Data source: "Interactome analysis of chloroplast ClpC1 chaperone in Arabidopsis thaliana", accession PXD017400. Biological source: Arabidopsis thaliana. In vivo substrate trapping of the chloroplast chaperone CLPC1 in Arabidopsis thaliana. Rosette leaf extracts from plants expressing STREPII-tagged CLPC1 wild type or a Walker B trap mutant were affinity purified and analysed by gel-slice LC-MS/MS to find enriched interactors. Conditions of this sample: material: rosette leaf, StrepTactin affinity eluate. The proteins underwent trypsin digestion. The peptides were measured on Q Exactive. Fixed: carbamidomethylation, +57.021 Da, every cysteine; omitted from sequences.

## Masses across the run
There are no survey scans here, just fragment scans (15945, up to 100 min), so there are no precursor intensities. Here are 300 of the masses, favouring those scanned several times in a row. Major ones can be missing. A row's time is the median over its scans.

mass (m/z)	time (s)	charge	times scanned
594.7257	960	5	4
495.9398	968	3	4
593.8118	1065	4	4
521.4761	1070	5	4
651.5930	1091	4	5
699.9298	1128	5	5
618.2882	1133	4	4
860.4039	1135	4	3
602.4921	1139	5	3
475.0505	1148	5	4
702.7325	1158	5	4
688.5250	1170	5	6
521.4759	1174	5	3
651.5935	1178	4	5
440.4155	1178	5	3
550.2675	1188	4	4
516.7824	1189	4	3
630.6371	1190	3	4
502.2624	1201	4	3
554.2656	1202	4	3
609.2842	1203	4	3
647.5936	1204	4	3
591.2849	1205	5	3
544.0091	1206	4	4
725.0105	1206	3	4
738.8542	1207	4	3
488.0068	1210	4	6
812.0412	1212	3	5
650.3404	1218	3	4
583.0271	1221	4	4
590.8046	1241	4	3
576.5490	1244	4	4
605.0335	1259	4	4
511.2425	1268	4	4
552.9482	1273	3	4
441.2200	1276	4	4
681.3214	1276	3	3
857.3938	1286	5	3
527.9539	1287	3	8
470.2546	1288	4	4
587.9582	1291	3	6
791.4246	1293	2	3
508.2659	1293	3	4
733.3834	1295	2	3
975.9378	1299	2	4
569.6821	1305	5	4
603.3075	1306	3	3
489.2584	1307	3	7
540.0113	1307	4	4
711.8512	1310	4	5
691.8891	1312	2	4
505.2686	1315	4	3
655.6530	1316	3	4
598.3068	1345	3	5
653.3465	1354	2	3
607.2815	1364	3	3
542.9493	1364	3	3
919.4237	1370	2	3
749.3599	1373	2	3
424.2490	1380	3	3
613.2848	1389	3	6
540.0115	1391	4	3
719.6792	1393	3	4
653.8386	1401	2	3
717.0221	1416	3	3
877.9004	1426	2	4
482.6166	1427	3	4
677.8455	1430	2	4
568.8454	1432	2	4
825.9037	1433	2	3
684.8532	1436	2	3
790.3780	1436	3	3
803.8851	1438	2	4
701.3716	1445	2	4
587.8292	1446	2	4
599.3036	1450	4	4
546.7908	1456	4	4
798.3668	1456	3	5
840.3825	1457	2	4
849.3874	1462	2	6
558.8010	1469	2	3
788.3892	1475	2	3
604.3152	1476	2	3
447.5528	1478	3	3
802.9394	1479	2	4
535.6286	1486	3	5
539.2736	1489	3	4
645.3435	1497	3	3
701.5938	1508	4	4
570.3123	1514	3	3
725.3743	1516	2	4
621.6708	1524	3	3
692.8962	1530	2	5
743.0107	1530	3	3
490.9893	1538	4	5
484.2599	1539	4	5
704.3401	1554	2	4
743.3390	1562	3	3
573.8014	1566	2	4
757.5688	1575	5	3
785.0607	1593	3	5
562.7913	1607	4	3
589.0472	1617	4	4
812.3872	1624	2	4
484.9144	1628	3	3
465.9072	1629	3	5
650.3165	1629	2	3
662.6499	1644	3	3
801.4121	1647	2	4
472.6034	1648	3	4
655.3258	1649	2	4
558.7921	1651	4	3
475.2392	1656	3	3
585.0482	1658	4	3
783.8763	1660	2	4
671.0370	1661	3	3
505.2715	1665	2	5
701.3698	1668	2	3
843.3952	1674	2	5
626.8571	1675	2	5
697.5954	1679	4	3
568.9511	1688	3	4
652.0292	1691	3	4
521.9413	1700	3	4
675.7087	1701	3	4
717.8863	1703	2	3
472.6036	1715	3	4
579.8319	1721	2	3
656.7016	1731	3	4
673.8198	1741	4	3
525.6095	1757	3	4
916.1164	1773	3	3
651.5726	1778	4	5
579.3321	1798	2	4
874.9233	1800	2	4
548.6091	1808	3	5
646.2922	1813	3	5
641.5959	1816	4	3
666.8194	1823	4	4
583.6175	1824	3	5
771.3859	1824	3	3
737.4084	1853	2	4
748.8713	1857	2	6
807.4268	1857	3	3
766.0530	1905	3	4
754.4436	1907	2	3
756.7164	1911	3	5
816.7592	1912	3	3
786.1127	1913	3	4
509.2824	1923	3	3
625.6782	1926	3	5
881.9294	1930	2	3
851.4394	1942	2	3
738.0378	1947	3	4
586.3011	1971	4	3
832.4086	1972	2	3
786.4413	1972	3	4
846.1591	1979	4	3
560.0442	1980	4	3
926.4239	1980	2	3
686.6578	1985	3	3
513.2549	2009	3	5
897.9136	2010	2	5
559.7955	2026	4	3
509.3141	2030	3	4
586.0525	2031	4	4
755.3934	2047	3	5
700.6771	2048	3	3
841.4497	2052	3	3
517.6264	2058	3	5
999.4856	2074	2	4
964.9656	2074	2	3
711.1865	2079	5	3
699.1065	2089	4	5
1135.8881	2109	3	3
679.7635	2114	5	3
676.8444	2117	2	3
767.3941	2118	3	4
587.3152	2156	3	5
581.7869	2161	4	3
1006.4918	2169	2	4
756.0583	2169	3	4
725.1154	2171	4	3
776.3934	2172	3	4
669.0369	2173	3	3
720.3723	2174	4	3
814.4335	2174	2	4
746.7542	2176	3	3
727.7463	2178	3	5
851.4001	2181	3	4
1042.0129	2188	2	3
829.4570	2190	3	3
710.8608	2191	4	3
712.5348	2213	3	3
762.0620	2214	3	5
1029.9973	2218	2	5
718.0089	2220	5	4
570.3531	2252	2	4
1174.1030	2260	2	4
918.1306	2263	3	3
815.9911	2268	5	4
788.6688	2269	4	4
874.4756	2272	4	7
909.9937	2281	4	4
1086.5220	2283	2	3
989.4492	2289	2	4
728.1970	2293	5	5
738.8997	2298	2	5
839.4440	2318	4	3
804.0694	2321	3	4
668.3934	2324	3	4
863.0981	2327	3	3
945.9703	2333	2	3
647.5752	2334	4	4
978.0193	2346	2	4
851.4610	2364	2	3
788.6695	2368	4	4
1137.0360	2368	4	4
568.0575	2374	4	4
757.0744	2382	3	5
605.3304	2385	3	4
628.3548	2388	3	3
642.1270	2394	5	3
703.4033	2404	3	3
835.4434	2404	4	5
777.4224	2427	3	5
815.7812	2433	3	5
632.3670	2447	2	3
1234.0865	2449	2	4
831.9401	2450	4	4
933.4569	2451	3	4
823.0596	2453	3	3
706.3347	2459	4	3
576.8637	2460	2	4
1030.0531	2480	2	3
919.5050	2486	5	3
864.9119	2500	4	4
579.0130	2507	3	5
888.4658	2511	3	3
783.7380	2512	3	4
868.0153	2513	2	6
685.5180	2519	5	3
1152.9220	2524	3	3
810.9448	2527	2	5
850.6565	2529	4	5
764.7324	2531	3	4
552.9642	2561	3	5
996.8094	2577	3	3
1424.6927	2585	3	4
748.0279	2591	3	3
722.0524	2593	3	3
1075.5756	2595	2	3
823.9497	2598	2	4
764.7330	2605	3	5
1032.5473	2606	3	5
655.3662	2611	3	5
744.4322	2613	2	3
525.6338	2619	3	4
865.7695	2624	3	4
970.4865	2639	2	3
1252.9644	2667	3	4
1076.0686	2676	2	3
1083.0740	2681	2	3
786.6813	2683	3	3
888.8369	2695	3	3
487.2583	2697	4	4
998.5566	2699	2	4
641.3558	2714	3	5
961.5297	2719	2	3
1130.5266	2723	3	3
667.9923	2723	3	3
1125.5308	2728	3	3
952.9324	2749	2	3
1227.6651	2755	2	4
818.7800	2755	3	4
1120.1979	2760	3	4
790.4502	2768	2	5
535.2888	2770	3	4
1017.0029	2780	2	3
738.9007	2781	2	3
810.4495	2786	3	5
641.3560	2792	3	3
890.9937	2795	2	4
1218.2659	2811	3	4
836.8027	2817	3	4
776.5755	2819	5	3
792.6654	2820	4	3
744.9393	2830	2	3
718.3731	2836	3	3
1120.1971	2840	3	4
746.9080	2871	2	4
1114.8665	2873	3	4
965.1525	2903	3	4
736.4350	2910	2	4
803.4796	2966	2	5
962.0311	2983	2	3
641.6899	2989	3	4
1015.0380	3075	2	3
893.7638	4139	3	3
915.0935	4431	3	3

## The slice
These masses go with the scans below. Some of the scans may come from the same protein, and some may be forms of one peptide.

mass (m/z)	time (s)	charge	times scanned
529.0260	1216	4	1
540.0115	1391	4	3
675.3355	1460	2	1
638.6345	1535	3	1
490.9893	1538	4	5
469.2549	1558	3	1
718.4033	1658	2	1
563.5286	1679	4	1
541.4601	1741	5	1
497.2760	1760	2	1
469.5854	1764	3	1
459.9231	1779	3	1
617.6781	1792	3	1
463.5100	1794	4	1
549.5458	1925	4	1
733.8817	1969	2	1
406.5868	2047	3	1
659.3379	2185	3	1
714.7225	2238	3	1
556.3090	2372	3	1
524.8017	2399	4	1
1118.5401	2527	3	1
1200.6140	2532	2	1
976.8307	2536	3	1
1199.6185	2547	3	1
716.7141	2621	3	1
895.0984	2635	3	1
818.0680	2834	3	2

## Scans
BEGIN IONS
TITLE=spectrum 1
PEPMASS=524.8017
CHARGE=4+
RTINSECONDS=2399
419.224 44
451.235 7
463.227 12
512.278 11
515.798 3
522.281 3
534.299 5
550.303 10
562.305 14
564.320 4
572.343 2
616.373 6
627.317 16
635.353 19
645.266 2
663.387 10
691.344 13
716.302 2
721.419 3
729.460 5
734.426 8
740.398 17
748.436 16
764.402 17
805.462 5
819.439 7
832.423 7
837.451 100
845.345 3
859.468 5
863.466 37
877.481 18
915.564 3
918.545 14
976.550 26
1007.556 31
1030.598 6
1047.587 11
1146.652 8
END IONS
Identified fragments: y4+ (512.278), y5+ +D (627.317), y6+ +L (740.398), y7+ +P (837.451), y7++ (419.224), y9+ +GL (1007.556), b5+ (550.303), b6+ +I (663.387), b7+ +A (734.426), b8+ +E (863.466), b9+ +L (976.550), b11+ +IG (1146.652), y7-H2O+ (819.439), int EIAH (451.235), int PLDHV (562.305), int PLDHVE (691.344)
Best match: VEIAHIAELIGLPLDHVEK, probability 0.99
From: 26S proteasome non-ATPase regulatory subunit 11 homolog (RPN6, Q9LP45)

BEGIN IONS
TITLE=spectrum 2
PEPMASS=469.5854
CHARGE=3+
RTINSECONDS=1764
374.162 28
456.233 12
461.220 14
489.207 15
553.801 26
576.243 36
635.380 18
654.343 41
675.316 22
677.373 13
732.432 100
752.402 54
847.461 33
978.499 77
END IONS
Identified fragments: y5+ (635.380), y6+ +P (732.432), y7+ +D (847.461), y8+ +M (978.499), y9++ +K (553.801), y11++ +SN (654.343), b6+ (675.316), int SNKM (461.220)
Best match: VSNKMDPFELVK, probability 0.99
From: Phospho-2-dehydro-3-deoxyheptonate aldolase 1, chloroplastic (DHS1, P29976)

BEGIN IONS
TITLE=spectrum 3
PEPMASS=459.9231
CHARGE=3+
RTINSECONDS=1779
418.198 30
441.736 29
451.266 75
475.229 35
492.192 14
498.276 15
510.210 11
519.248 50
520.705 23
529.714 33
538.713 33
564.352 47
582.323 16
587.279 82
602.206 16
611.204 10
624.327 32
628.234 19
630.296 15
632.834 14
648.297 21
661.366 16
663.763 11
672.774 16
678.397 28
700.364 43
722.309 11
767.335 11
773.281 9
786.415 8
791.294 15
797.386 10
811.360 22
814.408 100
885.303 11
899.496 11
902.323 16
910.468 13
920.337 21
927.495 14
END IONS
Identified fragments: y3+ +LYR (451.266), y4+ +L (564.352), y5+ +N (678.397), y10++ (632.834), b5+ (587.279), b6+ +L (700.364), b7+ +N (814.408), b8+ +L (927.495), y5-NH3+ (661.366), y10-NH3++ (624.327), b7-NH3+ (797.386), b8-NH3+ (910.468), a7+ (786.415), a8+ (899.496)
Best match: LDRSDLNLLYR, probability 0.99
From: Glucose-6-phosphate 1-dehydrogenase 1, chloroplastic (G6PD1, Q43727)

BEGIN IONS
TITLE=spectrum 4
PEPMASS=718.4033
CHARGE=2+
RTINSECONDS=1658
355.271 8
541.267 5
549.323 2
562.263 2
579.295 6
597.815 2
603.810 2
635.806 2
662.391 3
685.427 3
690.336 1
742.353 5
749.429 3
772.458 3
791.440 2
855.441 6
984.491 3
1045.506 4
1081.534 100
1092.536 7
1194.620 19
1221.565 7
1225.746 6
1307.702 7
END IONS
Identified fragments: y5+ (579.295), y6+ +Y (742.353), y7+ +L (855.441), y8+ +E (984.491), y9+ +P (1081.534), y9++ (541.267), y10+ +I (1194.620), y10++ (597.815), y11+ +I (1307.702), b3+ +KII (355.271), y5-NH3+ (562.263)
Best match: KIIPELYPYGSR, probability 0.99
From: Glucose-6-phosphate 1-dehydrogenase 1, chloroplastic (G6PD1, Q43727)

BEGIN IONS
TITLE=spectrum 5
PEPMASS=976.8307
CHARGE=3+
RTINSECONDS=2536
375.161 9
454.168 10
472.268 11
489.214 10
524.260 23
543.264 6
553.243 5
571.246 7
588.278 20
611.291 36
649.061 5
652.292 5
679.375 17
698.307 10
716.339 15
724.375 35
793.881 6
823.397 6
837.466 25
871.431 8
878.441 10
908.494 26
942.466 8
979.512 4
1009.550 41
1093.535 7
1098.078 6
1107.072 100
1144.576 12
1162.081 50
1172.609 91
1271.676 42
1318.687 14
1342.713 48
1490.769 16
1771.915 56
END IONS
Identified fragments: y4+ (524.260), y5+ +S (611.291), y6+ +L (724.375), y7+ +I (837.466), y8+ +A (908.494), y9+ +T (1009.550), y10+ +Y (1172.609), y11+ +V (1271.676), y12+ +A (1342.713), y16+ (1771.915), y21++ (1107.072), b4+ (489.214), b5+ +V (588.278), b6+ +Q (716.339), y21-H2O++ (1098.078), y25-NH3++ (1318.687), b5-NH3+ (571.246)
Best match: W(diox)GVNVQPLSGSPANFAVYTAILSPHDR, probability 0.85
From: Serine hydroxymethyltransferase 3, chloroplastic (SHM3, Q94JQ3)

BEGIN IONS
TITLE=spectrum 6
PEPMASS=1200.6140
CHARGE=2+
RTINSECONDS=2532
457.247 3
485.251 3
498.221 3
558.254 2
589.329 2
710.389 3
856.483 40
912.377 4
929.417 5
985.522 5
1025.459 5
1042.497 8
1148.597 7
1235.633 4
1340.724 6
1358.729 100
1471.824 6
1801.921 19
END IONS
Identified fragments: y5+ (589.329), y8+ +PGL (856.483), y9+ +E (985.522), y10+ +Y (1148.597), y12+ +PI (1358.729), y13+ +L (1471.824), y16+ +SDQ (1801.921), b4+ (485.251), b8+ (929.417), b9+ +L (1042.497), y12-H2O+ (1340.724), b8-NH3+ (912.377), b9-NH3+ (1025.459), b11-NH3+ (1235.633), int PGLDD (498.221)
Best match: INAWNSDQLPIYEPGLDDIVK, probability 0.90
From: UDP-glucose 6-dehydrogenase 4 (UGD4, Q9FM01)

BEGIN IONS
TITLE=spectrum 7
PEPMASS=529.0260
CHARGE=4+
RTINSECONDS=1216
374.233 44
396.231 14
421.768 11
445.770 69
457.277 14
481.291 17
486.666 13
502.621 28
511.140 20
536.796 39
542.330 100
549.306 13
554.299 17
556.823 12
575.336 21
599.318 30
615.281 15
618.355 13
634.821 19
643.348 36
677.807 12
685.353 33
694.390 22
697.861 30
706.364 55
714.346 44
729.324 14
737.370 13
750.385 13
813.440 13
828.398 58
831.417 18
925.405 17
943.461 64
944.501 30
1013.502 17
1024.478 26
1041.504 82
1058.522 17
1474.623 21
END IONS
Identified fragments: y3+ +INK (374.233), y5+ +PA (542.330), y7+ +EC (831.417), y8+ +L (944.501), y9++ +K (536.796), y11++ +NV (643.348), b5+ (599.318), b6+ +N(deam) (714.346), b7+ +N (828.398), b9+ +NV (1041.504), b12++ +KLE (706.364), b8-NH3+ (925.405), b9-NH3+ (1024.478), b12-NH3++ (697.861), a9+ (1013.502)
Best match: VVRDEN(deam)NNVKLECPAINK, probability 0.95
From: Heat shock 70 kDa protein 6, chloroplastic (HSP70-6, Q9STW6)

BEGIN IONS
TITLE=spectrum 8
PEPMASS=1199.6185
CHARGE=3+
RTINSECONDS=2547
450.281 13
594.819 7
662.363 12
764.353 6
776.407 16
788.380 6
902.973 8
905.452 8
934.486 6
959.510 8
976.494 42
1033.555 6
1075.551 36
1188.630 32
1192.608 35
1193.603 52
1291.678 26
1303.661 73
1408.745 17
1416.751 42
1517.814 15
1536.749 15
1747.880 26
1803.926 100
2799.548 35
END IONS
Identified fragments: y3+ +KFR (450.281), y5+ +PD (662.363), y6+ +N (776.407), y7+ +E (905.452), y8+ +A (976.494), y9+ +V (1075.551), y10+ +I (1188.630), y10++ (594.819), y11+ +D (1303.661), y12+ +L (1416.751), y13+ +T (1517.814), y16+ +GTQ (1803.926), b11+ (1192.608), b12+ +V (1291.678), b15+ +GST (1536.749), b16-H2O++ (788.380), prec-H2O+++ (1193.603)
Best match: (pyro)-QSWDGPKPISIVGSTGSIGTQTLDIVAENPDKFR, probability 0.90
From: 1-deoxy-D-xylulose 5-phosphate reductoisomerase, chloroplastic (DXR, Q9XFS9)

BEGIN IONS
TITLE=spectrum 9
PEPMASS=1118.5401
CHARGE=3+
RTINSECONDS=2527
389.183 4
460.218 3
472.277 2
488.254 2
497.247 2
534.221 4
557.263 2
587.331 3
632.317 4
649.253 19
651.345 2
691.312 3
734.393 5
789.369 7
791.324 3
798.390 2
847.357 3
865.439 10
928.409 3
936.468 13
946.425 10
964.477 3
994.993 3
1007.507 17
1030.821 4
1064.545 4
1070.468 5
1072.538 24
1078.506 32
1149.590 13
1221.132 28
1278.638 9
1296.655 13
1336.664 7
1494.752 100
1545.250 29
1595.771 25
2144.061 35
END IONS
Identified fragments: y5+ (587.331), y6+ +F (734.393), y7+ +M (865.439), y8+ +A (936.468), y9+ +A (1007.507), y11+ +AA (1149.590), y12+ +F (1296.655), y14+ +PT (1494.752), y15+ +T (1595.771), y15++ (798.390), y20+ (2144.061), y20++ (1072.538), y23++ +PTV (1221.132), y24++ +D (1278.638), y29++ (1545.250), y8-NH3++ (460.218), int PGYTD (534.221)
Best match: TYPGYTDDPTVPNHSLTPTFAAAAMFINNAR, probability 0.90
From: Glucose-6-phosphate 1-dehydrogenase 1, chloroplastic (G6PD1, Q43727)

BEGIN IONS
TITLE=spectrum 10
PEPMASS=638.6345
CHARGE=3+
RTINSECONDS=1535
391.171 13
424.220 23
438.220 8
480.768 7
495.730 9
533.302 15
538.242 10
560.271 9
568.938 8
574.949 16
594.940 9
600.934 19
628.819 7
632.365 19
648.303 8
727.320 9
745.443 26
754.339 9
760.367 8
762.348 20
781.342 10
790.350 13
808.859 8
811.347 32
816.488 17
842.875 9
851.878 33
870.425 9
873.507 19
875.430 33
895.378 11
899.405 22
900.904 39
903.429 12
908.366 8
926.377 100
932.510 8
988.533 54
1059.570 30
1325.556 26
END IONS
Identified fragments: y4+ (538.242), y6+ +DT (754.339), y7+ +G (811.347), y8+ +N(deam) (926.377), y12+ (1325.556), y13++ +K (727.320), y14++ +Y (808.859), y16++ +PS (900.904), y16+++ (600.934), b8+ (875.430), b8++ (438.220), b14++ (762.348), y8-H2O+ (908.366), int PSYKGD (648.303)
Best match: LPSYKGDNIN(deam)GDTFDEK, probability 0.99
From: Phospho-2-dehydro-3-deoxyheptonate aldolase 1, chloroplastic (DHS1, P29976)

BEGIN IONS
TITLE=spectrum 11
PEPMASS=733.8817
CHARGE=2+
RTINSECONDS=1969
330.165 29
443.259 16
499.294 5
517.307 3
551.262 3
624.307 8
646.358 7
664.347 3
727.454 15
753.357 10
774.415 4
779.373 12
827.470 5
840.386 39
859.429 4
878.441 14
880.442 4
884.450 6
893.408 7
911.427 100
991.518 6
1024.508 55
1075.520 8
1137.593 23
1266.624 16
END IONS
Identified fragments: y5+ (624.307), y6+ +E (753.357), y7+ +S (840.386), y8+ +A (911.427), y9+ +I (1024.508), y10+ +L (1137.593), y11+ +E (1266.624), b3+ +SLE (330.165), b4+ +L (443.259), y8-H2O+ (893.408)
Best match: SLELIASENFTSR, probability 0.99
From: Serine hydroxymethyltransferase 3, chloroplastic (SHM3, Q94JQ3)

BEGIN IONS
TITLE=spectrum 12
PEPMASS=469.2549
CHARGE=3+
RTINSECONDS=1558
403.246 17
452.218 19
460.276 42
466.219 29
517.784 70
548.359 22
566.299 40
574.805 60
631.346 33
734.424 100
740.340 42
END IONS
Identified fragments: y4+ (548.359), y6+ +GE (734.424), y8++ +GK (460.276), y9++ +N(deam) (517.784), y10++ +N (574.805), y11++ +L (631.346), y10-NH3++ (566.299)
Best match: GSLNN(deam)GKGEFLLR, probability 0.98
From: Glycerol kinase (GLPK, Q9M8L4)

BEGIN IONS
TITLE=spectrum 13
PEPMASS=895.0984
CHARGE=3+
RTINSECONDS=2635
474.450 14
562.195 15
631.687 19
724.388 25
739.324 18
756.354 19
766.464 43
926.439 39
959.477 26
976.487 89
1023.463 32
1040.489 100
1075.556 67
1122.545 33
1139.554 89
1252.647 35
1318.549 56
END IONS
Identified fragments: y6+ (724.388), y8+ +SD (926.439), y9+ +N (1040.489), y10+ +V (1139.554), y11+ +L (1252.647), b7+ (756.354), b12+ (1318.549), y9-CH4SO+ (976.487), y9-NH3+ (1023.463), y10-CH4SO+ (1075.556), y10-NH3+ (1122.545), b7-NH3+ (739.324)
Best match: VENQEGVANFDDILVNSDAFM(ox)IAR, probability 0.90
From: Pyruvate kinase (AXX17_At5g55530, A0A178UH02)

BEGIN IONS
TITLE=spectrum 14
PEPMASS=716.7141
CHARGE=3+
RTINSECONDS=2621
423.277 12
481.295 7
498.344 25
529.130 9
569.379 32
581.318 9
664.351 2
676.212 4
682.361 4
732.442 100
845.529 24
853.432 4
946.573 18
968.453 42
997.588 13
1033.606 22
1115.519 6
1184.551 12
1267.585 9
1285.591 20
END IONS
Identified fragments: nothing assigned
Best match: unassigned
Part of the spectrum fits: VPIICTGNDFSTLYAPLIR (3+), giving y4+ (498.344), y5+ (569.379), y6+ (732.442), y7+ (845.529), y8+ (946.573), y9+ (1033.606)

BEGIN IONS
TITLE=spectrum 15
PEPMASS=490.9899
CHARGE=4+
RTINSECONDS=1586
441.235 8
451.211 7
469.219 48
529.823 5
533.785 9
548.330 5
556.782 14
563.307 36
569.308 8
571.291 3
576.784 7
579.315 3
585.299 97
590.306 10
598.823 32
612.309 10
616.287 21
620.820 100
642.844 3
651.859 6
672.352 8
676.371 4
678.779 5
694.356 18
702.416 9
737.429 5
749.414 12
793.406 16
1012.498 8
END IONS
Identified fragments: nothing assigned
Best match: no confident match

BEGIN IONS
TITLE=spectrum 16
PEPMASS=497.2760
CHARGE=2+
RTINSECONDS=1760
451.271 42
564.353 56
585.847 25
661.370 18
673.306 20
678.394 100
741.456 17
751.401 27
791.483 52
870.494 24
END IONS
Compared with scan 3, the neutral mass is about 384.21 Da lighter. The peaks in common include that scan's y3+, y4+ and y5+.
Identified fragments: y3+ +LYR (451.271), y4+ +L (564.353), y5+ +N (678.394), y6+ +L (791.483), y5-NH3+ (661.370)
Best match: SDLNLLYR, probability 0.99
From: Glucose-6-phosphate 1-dehydrogenase 1, chloroplastic (G6PD1, Q43727)

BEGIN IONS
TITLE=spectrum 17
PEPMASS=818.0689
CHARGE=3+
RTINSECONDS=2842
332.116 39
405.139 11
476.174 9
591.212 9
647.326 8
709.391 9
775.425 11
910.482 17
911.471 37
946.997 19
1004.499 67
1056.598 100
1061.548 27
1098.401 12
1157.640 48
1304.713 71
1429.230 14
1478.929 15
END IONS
Identified fragments: y5+ (647.326), y6+ +K (775.425), y9+ +PAL (1056.598), y10+ +T (1157.640), y11+ +F (1304.713), y12++ +L (709.391), y15++ +AW(diox)D (911.471), y16++ +A (946.997), y17++ +D (1004.499), int AW(diox)D (405.139)
Best match: SDELDAAW(diox)DLFTPALKELEEK, probability 0.35
From: Glucose-6-phosphate 1-dehydrogenase 1, chloroplastic (G6PD1, Q43727), if the peptide is right

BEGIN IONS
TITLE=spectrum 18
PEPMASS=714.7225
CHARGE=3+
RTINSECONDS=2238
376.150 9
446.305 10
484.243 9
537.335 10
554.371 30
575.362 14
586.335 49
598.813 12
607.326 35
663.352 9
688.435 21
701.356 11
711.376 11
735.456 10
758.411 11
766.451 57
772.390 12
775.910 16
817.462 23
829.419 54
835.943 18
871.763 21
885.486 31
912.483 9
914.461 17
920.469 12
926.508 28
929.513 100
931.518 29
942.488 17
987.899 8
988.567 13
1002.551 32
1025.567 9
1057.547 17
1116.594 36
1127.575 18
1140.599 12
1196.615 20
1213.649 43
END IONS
Identified fragments: y4+ (446.305), y6+ +LE (688.435), y7+ +E (817.462), y8+ +N (931.518), y9+ +A (1002.551), y10+ +N (1116.594), y11+ +P (1213.649), y11++ (607.326), b5+ (554.371), b7+ +PD (766.451), b8+ +Y (929.513), b10+ +PN (1140.599), b12++ +AN (663.352), y11-NH3+ (1196.615), y11-NH3++ (598.813), b5-NH3+ (537.335), b8-NH3+ (912.483), b14-NH3++ (775.910), int PDY (376.150)
Best match: KALQLPDYPNANELESVLK, probability 0.99
From: Phospho-2-dehydro-3-deoxyheptonate aldolase 1, chloroplastic (DHS1, P29976)

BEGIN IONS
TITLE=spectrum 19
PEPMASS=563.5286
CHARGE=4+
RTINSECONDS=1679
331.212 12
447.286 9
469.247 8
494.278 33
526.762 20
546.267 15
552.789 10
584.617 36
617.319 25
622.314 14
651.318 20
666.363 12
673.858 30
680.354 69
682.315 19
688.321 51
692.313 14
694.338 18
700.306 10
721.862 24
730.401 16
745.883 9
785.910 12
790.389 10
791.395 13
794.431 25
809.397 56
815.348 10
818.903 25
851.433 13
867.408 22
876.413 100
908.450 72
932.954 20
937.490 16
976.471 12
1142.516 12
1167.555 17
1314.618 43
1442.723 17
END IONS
Identified fragments: y3+ +VGR (331.212), y4+ +Y (494.278), y5+ +W (680.354), y6+ +E (809.397), y8++ +DK (526.762), y9+ +D (1167.555), y11+ +KF (1442.723), y12++ +H (790.389), y13++ +G (818.903), y13+++ (546.267), y14++ +N(deam) (876.413), y14+++ (584.617), y15++ +L (932.954), y15+++ (622.314), y16++ +S (976.471), y16+++ (651.318), y17+++ +E (694.338), b9+ (937.490), b9++ (469.247), b12+ +FDD (1314.618), b13++ +K (721.862), y6-H2O+ (791.395), y14-H2O++ (867.408)
Best match: AVESLN(deam)GHKFDDKEWYVGR, probability 0.98
From: Polyadenylate-binding protein 2 (PAB2, P42731)

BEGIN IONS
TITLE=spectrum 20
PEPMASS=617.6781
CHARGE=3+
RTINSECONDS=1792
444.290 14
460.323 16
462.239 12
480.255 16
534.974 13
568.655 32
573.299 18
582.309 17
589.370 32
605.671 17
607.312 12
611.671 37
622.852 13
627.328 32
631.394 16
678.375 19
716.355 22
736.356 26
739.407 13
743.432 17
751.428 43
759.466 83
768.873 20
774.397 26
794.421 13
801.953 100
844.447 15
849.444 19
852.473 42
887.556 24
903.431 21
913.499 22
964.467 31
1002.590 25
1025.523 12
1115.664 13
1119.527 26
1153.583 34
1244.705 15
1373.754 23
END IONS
Identified fragments: y7+ (759.466), y8+ +K (887.556), y8++ (444.290), y9+ +D (1002.590), y10+ +I (1115.664), y11+ +E (1244.705), y11++ (622.852), y12+ +E (1373.754), y13++ +K (751.428), y14++ +T (801.953), y14+++ (534.974), y15++ +T (852.473), y15+++ (568.655), b5+ (607.312), b6+ +E (736.356), b7+ +I (849.444), b8+ +D (964.467), b10++ +KA (582.309), y12-H2O++ (678.375), b10-H2O++ (573.299), b14-H2O++ (794.421), b15-NH3++ (844.447), prec-H2O+++ (611.671)
Best match: FTTKEEIDKAVELTVK, probability 0.99
From: Cysteine desulfurase, mitochondrial (NIFS1, O49543)

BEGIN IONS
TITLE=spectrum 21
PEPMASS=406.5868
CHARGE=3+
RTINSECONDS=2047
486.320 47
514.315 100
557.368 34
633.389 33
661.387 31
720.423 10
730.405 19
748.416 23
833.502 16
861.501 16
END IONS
Identified fragments: y5+ (557.368), b4+ (514.315), b5+ +F (661.387), b6+ +S (748.416), b7+ +L (861.501), y7-H2O+ (833.502), b6-H2O+ (730.405), a4+ (486.320), a5+ (633.389), a6+ (720.423)
Best match: LRPFFSLIPK, probability 0.90
From: 26S proteasome non-ATPase regulatory subunit 11 homolog (RPN6, Q9LP45)

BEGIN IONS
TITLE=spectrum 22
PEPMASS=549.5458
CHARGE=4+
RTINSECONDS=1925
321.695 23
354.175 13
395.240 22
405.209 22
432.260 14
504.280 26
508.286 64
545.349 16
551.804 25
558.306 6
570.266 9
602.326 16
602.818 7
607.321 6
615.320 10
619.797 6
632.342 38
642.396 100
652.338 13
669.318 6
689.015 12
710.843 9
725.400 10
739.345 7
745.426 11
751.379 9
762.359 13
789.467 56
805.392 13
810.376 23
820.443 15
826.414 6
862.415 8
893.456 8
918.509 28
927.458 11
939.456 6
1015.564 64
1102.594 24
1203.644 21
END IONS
Identified fragments: y3+ +KER (432.260), y4+ +L (545.349), y5+ +P (642.396), y6+ +F (789.467), y6++ (395.240), y7+ +E (918.509), y8+ +P (1015.564), y8++ (508.286), y9+ +S (1102.594), y9++ (551.804), y10+ +T (1203.644), y10++ (602.326), y12++ +FV (725.400), b7+ (893.456)
Best match: LQDFNKFVTSPEFPLKER, probability 0.99
From: Serine hydroxymethyltransferase 3, chloroplastic (SHM3, Q94JQ3)

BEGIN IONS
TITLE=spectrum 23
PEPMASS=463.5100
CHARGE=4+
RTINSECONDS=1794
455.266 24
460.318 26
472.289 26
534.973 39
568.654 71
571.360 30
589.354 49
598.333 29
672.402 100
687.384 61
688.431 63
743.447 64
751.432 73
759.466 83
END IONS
The same neutral mass as scan 20, at another charge and at about the same time. Shared peaks include scan 20's y7+, y13++, y14+++ and y15+++.
Identified fragments: y4+ (460.318), y5+ +E (589.354), y6+ +V (688.431), y7+ +A (759.466), y12++ (687.384), y13++ +K (751.432), y14+++ +T (534.973), y15+++ +T (568.654)
Best match: FTTKEEIDKAVELTVK, probability 0.99
From: Cysteine desulfurase, mitochondrial (NIFS1, O49543)

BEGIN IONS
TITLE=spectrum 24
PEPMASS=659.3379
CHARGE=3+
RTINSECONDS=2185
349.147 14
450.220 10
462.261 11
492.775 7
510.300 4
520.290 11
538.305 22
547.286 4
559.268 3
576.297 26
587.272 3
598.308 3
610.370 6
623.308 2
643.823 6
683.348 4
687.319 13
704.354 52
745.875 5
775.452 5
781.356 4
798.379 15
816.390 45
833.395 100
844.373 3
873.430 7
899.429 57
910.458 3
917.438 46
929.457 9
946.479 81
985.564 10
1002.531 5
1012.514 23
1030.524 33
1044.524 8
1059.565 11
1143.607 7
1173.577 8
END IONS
Identified fragments: y4+ (576.297), y5+ +Q (704.354), y6+ +E (833.395), y7+ +L (946.479), y8+ +L (1059.565), b5+ (538.305), b7+ +YD (816.390), b8+ +T (917.438), b9+ +L (1030.524), b10+ +L (1143.607), y4-NH3+ (559.268), y7-NH3+ (929.457), b5-H2O+ (520.290), b6-H2O+ (683.348), b7-H2O+ (798.379), b8-H2O+ (899.429), b8-H2O++ (450.220), b9-H2O+ (1012.514), a9+ (1002.531)
Best match: HLSSLYDTLLEQNLCR(me), probability 0.40
From: 26S proteasome non-ATPase regulatory subunit 11 homolog (RPN6, Q9LP45), if the peptide is right

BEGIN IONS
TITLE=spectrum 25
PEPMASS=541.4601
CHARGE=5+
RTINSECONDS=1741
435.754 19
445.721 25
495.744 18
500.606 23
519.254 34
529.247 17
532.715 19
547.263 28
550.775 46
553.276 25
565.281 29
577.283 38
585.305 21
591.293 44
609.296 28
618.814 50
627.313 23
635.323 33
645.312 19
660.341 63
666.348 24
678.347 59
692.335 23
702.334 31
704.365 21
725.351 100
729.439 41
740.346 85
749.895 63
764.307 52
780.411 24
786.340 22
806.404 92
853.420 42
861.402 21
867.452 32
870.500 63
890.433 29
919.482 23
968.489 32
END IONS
Identified fragments: nothing assigned
Best match: none found

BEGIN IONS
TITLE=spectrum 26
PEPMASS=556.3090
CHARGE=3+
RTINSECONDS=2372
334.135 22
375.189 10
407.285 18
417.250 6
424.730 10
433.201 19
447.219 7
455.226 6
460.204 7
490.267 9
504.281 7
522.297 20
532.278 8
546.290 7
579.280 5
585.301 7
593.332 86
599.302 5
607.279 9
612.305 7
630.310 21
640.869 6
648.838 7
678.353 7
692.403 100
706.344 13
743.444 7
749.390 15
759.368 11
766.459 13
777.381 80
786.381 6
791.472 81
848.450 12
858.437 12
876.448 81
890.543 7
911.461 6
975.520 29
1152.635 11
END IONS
Identified fragments: y4+ (522.297), y5+ +A (593.332), y6+ +V (692.403), y7+ +V (791.472), y8+ +V (890.543), y10+ +DF (1152.635), y11++ +K (640.869), b6+ (630.310), b7+ +F (777.381), b8+ +V (876.448), b9+ +V (975.520), y4-H2O+ (504.281), b6-H2O+ (612.305), b7-H2O+ (759.368), b8-H2O+ (858.437), a7+ (749.390), a8+ (848.450), int SEKD (460.204), int KDFV (490.267)
Best match: GLSEKDFVVVADFIK, probability 0.99
From: Serine hydroxymethyltransferase 3, chloroplastic (SHM3, Q94JQ3)

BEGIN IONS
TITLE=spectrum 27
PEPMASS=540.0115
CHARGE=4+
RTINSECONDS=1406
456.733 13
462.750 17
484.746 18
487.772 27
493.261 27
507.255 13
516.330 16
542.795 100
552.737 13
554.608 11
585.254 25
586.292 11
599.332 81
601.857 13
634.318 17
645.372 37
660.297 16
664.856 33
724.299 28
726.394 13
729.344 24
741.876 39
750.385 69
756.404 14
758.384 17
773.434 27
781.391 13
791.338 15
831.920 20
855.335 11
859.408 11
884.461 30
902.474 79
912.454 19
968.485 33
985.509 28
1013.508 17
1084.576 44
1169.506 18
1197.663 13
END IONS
Identified fragments: y5+ (634.318), y6+ +F (781.391), y10+ (1169.506), y10++ (585.254)
Best match: LPSYKGDNIN(deam)GDTFDEKSR, probability 0.40
From: Phospho-2-dehydro-3-deoxyheptonate aldolase 1, chloroplastic (DHS1, P29976), if the peptide is right

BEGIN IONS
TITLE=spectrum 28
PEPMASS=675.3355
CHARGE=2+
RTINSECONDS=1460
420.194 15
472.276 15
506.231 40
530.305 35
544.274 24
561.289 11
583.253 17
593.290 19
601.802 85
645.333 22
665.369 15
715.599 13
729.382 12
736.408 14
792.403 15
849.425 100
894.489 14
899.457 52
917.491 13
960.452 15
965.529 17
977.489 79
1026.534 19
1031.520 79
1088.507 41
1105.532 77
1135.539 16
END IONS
Identified fragments: y5+ (530.305), y6+ +D (645.333), y7+ +F (792.403), y8+ +G (849.425), y9+ +Q (977.489), y11++ +PQ (601.802), y9-NH3+ (960.452), y10-NH3+ (1088.507), y10-H2O++ (544.274), y11-NH3++ (593.290)
Best match: FPQQGFDAGVQR, probability 0.99
From: Protein PAT1 homolog (PAT1, Q0WPK4)

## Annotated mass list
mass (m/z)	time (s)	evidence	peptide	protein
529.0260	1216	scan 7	VVRDEN(deam)NNVKLECPAINK	HSP70-6
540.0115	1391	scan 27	LPSYKGDNIN(deam)GDTFDEKSR (only a guess)	DHS1, if the peptide is right
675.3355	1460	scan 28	FPQQGFDAGVQR	PAT1
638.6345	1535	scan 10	LPSYKGDNIN(deam)GDTFDEK	DHS1
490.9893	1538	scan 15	unknown	-
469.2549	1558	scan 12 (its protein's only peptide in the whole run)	GSLNN(deam)GKGEFLLR	GLPK (rests on one peptide)
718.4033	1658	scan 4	KIIPELYPYGSR	G6PD1
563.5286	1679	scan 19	AVESLN(deam)GHKFDDKEWYVGR	PAB2
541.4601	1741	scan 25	unknown	-
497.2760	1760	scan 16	SDLNLLYR	G6PD1
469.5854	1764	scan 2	VSNKMDPFELVK	DHS1
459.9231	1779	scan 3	LDRSDLNLLYR	G6PD1
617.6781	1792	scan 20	FTTKEEIDKAVELTVK	NIFS1
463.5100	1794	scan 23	FTTKEEIDKAVELTVK	NIFS1
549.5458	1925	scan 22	LQDFNKFVTSPEFPLKER	SHM3
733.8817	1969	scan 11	SLELIASENFTSR	SHM3
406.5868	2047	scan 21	LRPFFSLIPK	RPN6
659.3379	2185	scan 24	HLSSLYDTLLEQNLCR(me) (only a guess)	RPN6, if the peptide is right
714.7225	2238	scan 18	KALQLPDYPNANELESVLK	DHS1
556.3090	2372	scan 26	GLSEKDFVVVADFIK	SHM3
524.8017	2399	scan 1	VEIAHIAELIGLPLDHVEK	RPN6
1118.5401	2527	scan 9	TYPGYTDDPTVPNHSLTPTFAAAAMFINNAR	G6PD1
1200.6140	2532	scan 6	INAWNSDQLPIYEPGLDDIVK	UGD4
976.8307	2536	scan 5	W(diox)GVNVQPLSGSPANFAVYTAILSPHDR	SHM3
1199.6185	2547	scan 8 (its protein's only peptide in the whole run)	(pyro)-QSWDGPKPISIVGSTGSIGTQTLDIVAENPDKFR	DXR (rests on one peptide)
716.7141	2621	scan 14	unknown	-
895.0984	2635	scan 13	VENQEGVANFDDILVNSDAFM(ox)IAR	Pyruvate kinase (A0A178UH02)
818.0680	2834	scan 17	SDELDAAW(diox)DLFTPALKELEEK (only a guess)	G6PD1, if the peptide is right

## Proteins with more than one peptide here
- Scans 1 and 21: 2 peptides of 26S proteasome non-ATPase regulatory subunit 11 homolog (RPN6, Q9LP45). These scans cover residues 70-79 and 341-359 of its 419 residues. Scan 24 may belong here too.
- Scans 2, 10 and 18: 3 peptides of Phospho-2-dehydro-3-deoxyheptonate aldolase 1, chloroplastic (DHS1, P29976). These scans cover residues 84-102, 199-215 and 361-372 of its 525 residues. Scan 27 may belong here too.
- Scans 3, 4, 9 and 16: 4 peptides of Glucose-6-phosphate 1-dehydrogenase 1, chloroplastic (G6PD1, Q43727). These scans cover residues 380-410, 483-493 and 543-554 of its 576 residues. Scan 17 may belong here too.
- Scans 5, 11, 22 and 26: 4 peptides of Serine hydroxymethyltransferase 3, chloroplastic (SHM3, Q94JQ3). These scans cover residues 104-116, 168-194, 460-474 and 492-509 of its 529 residues.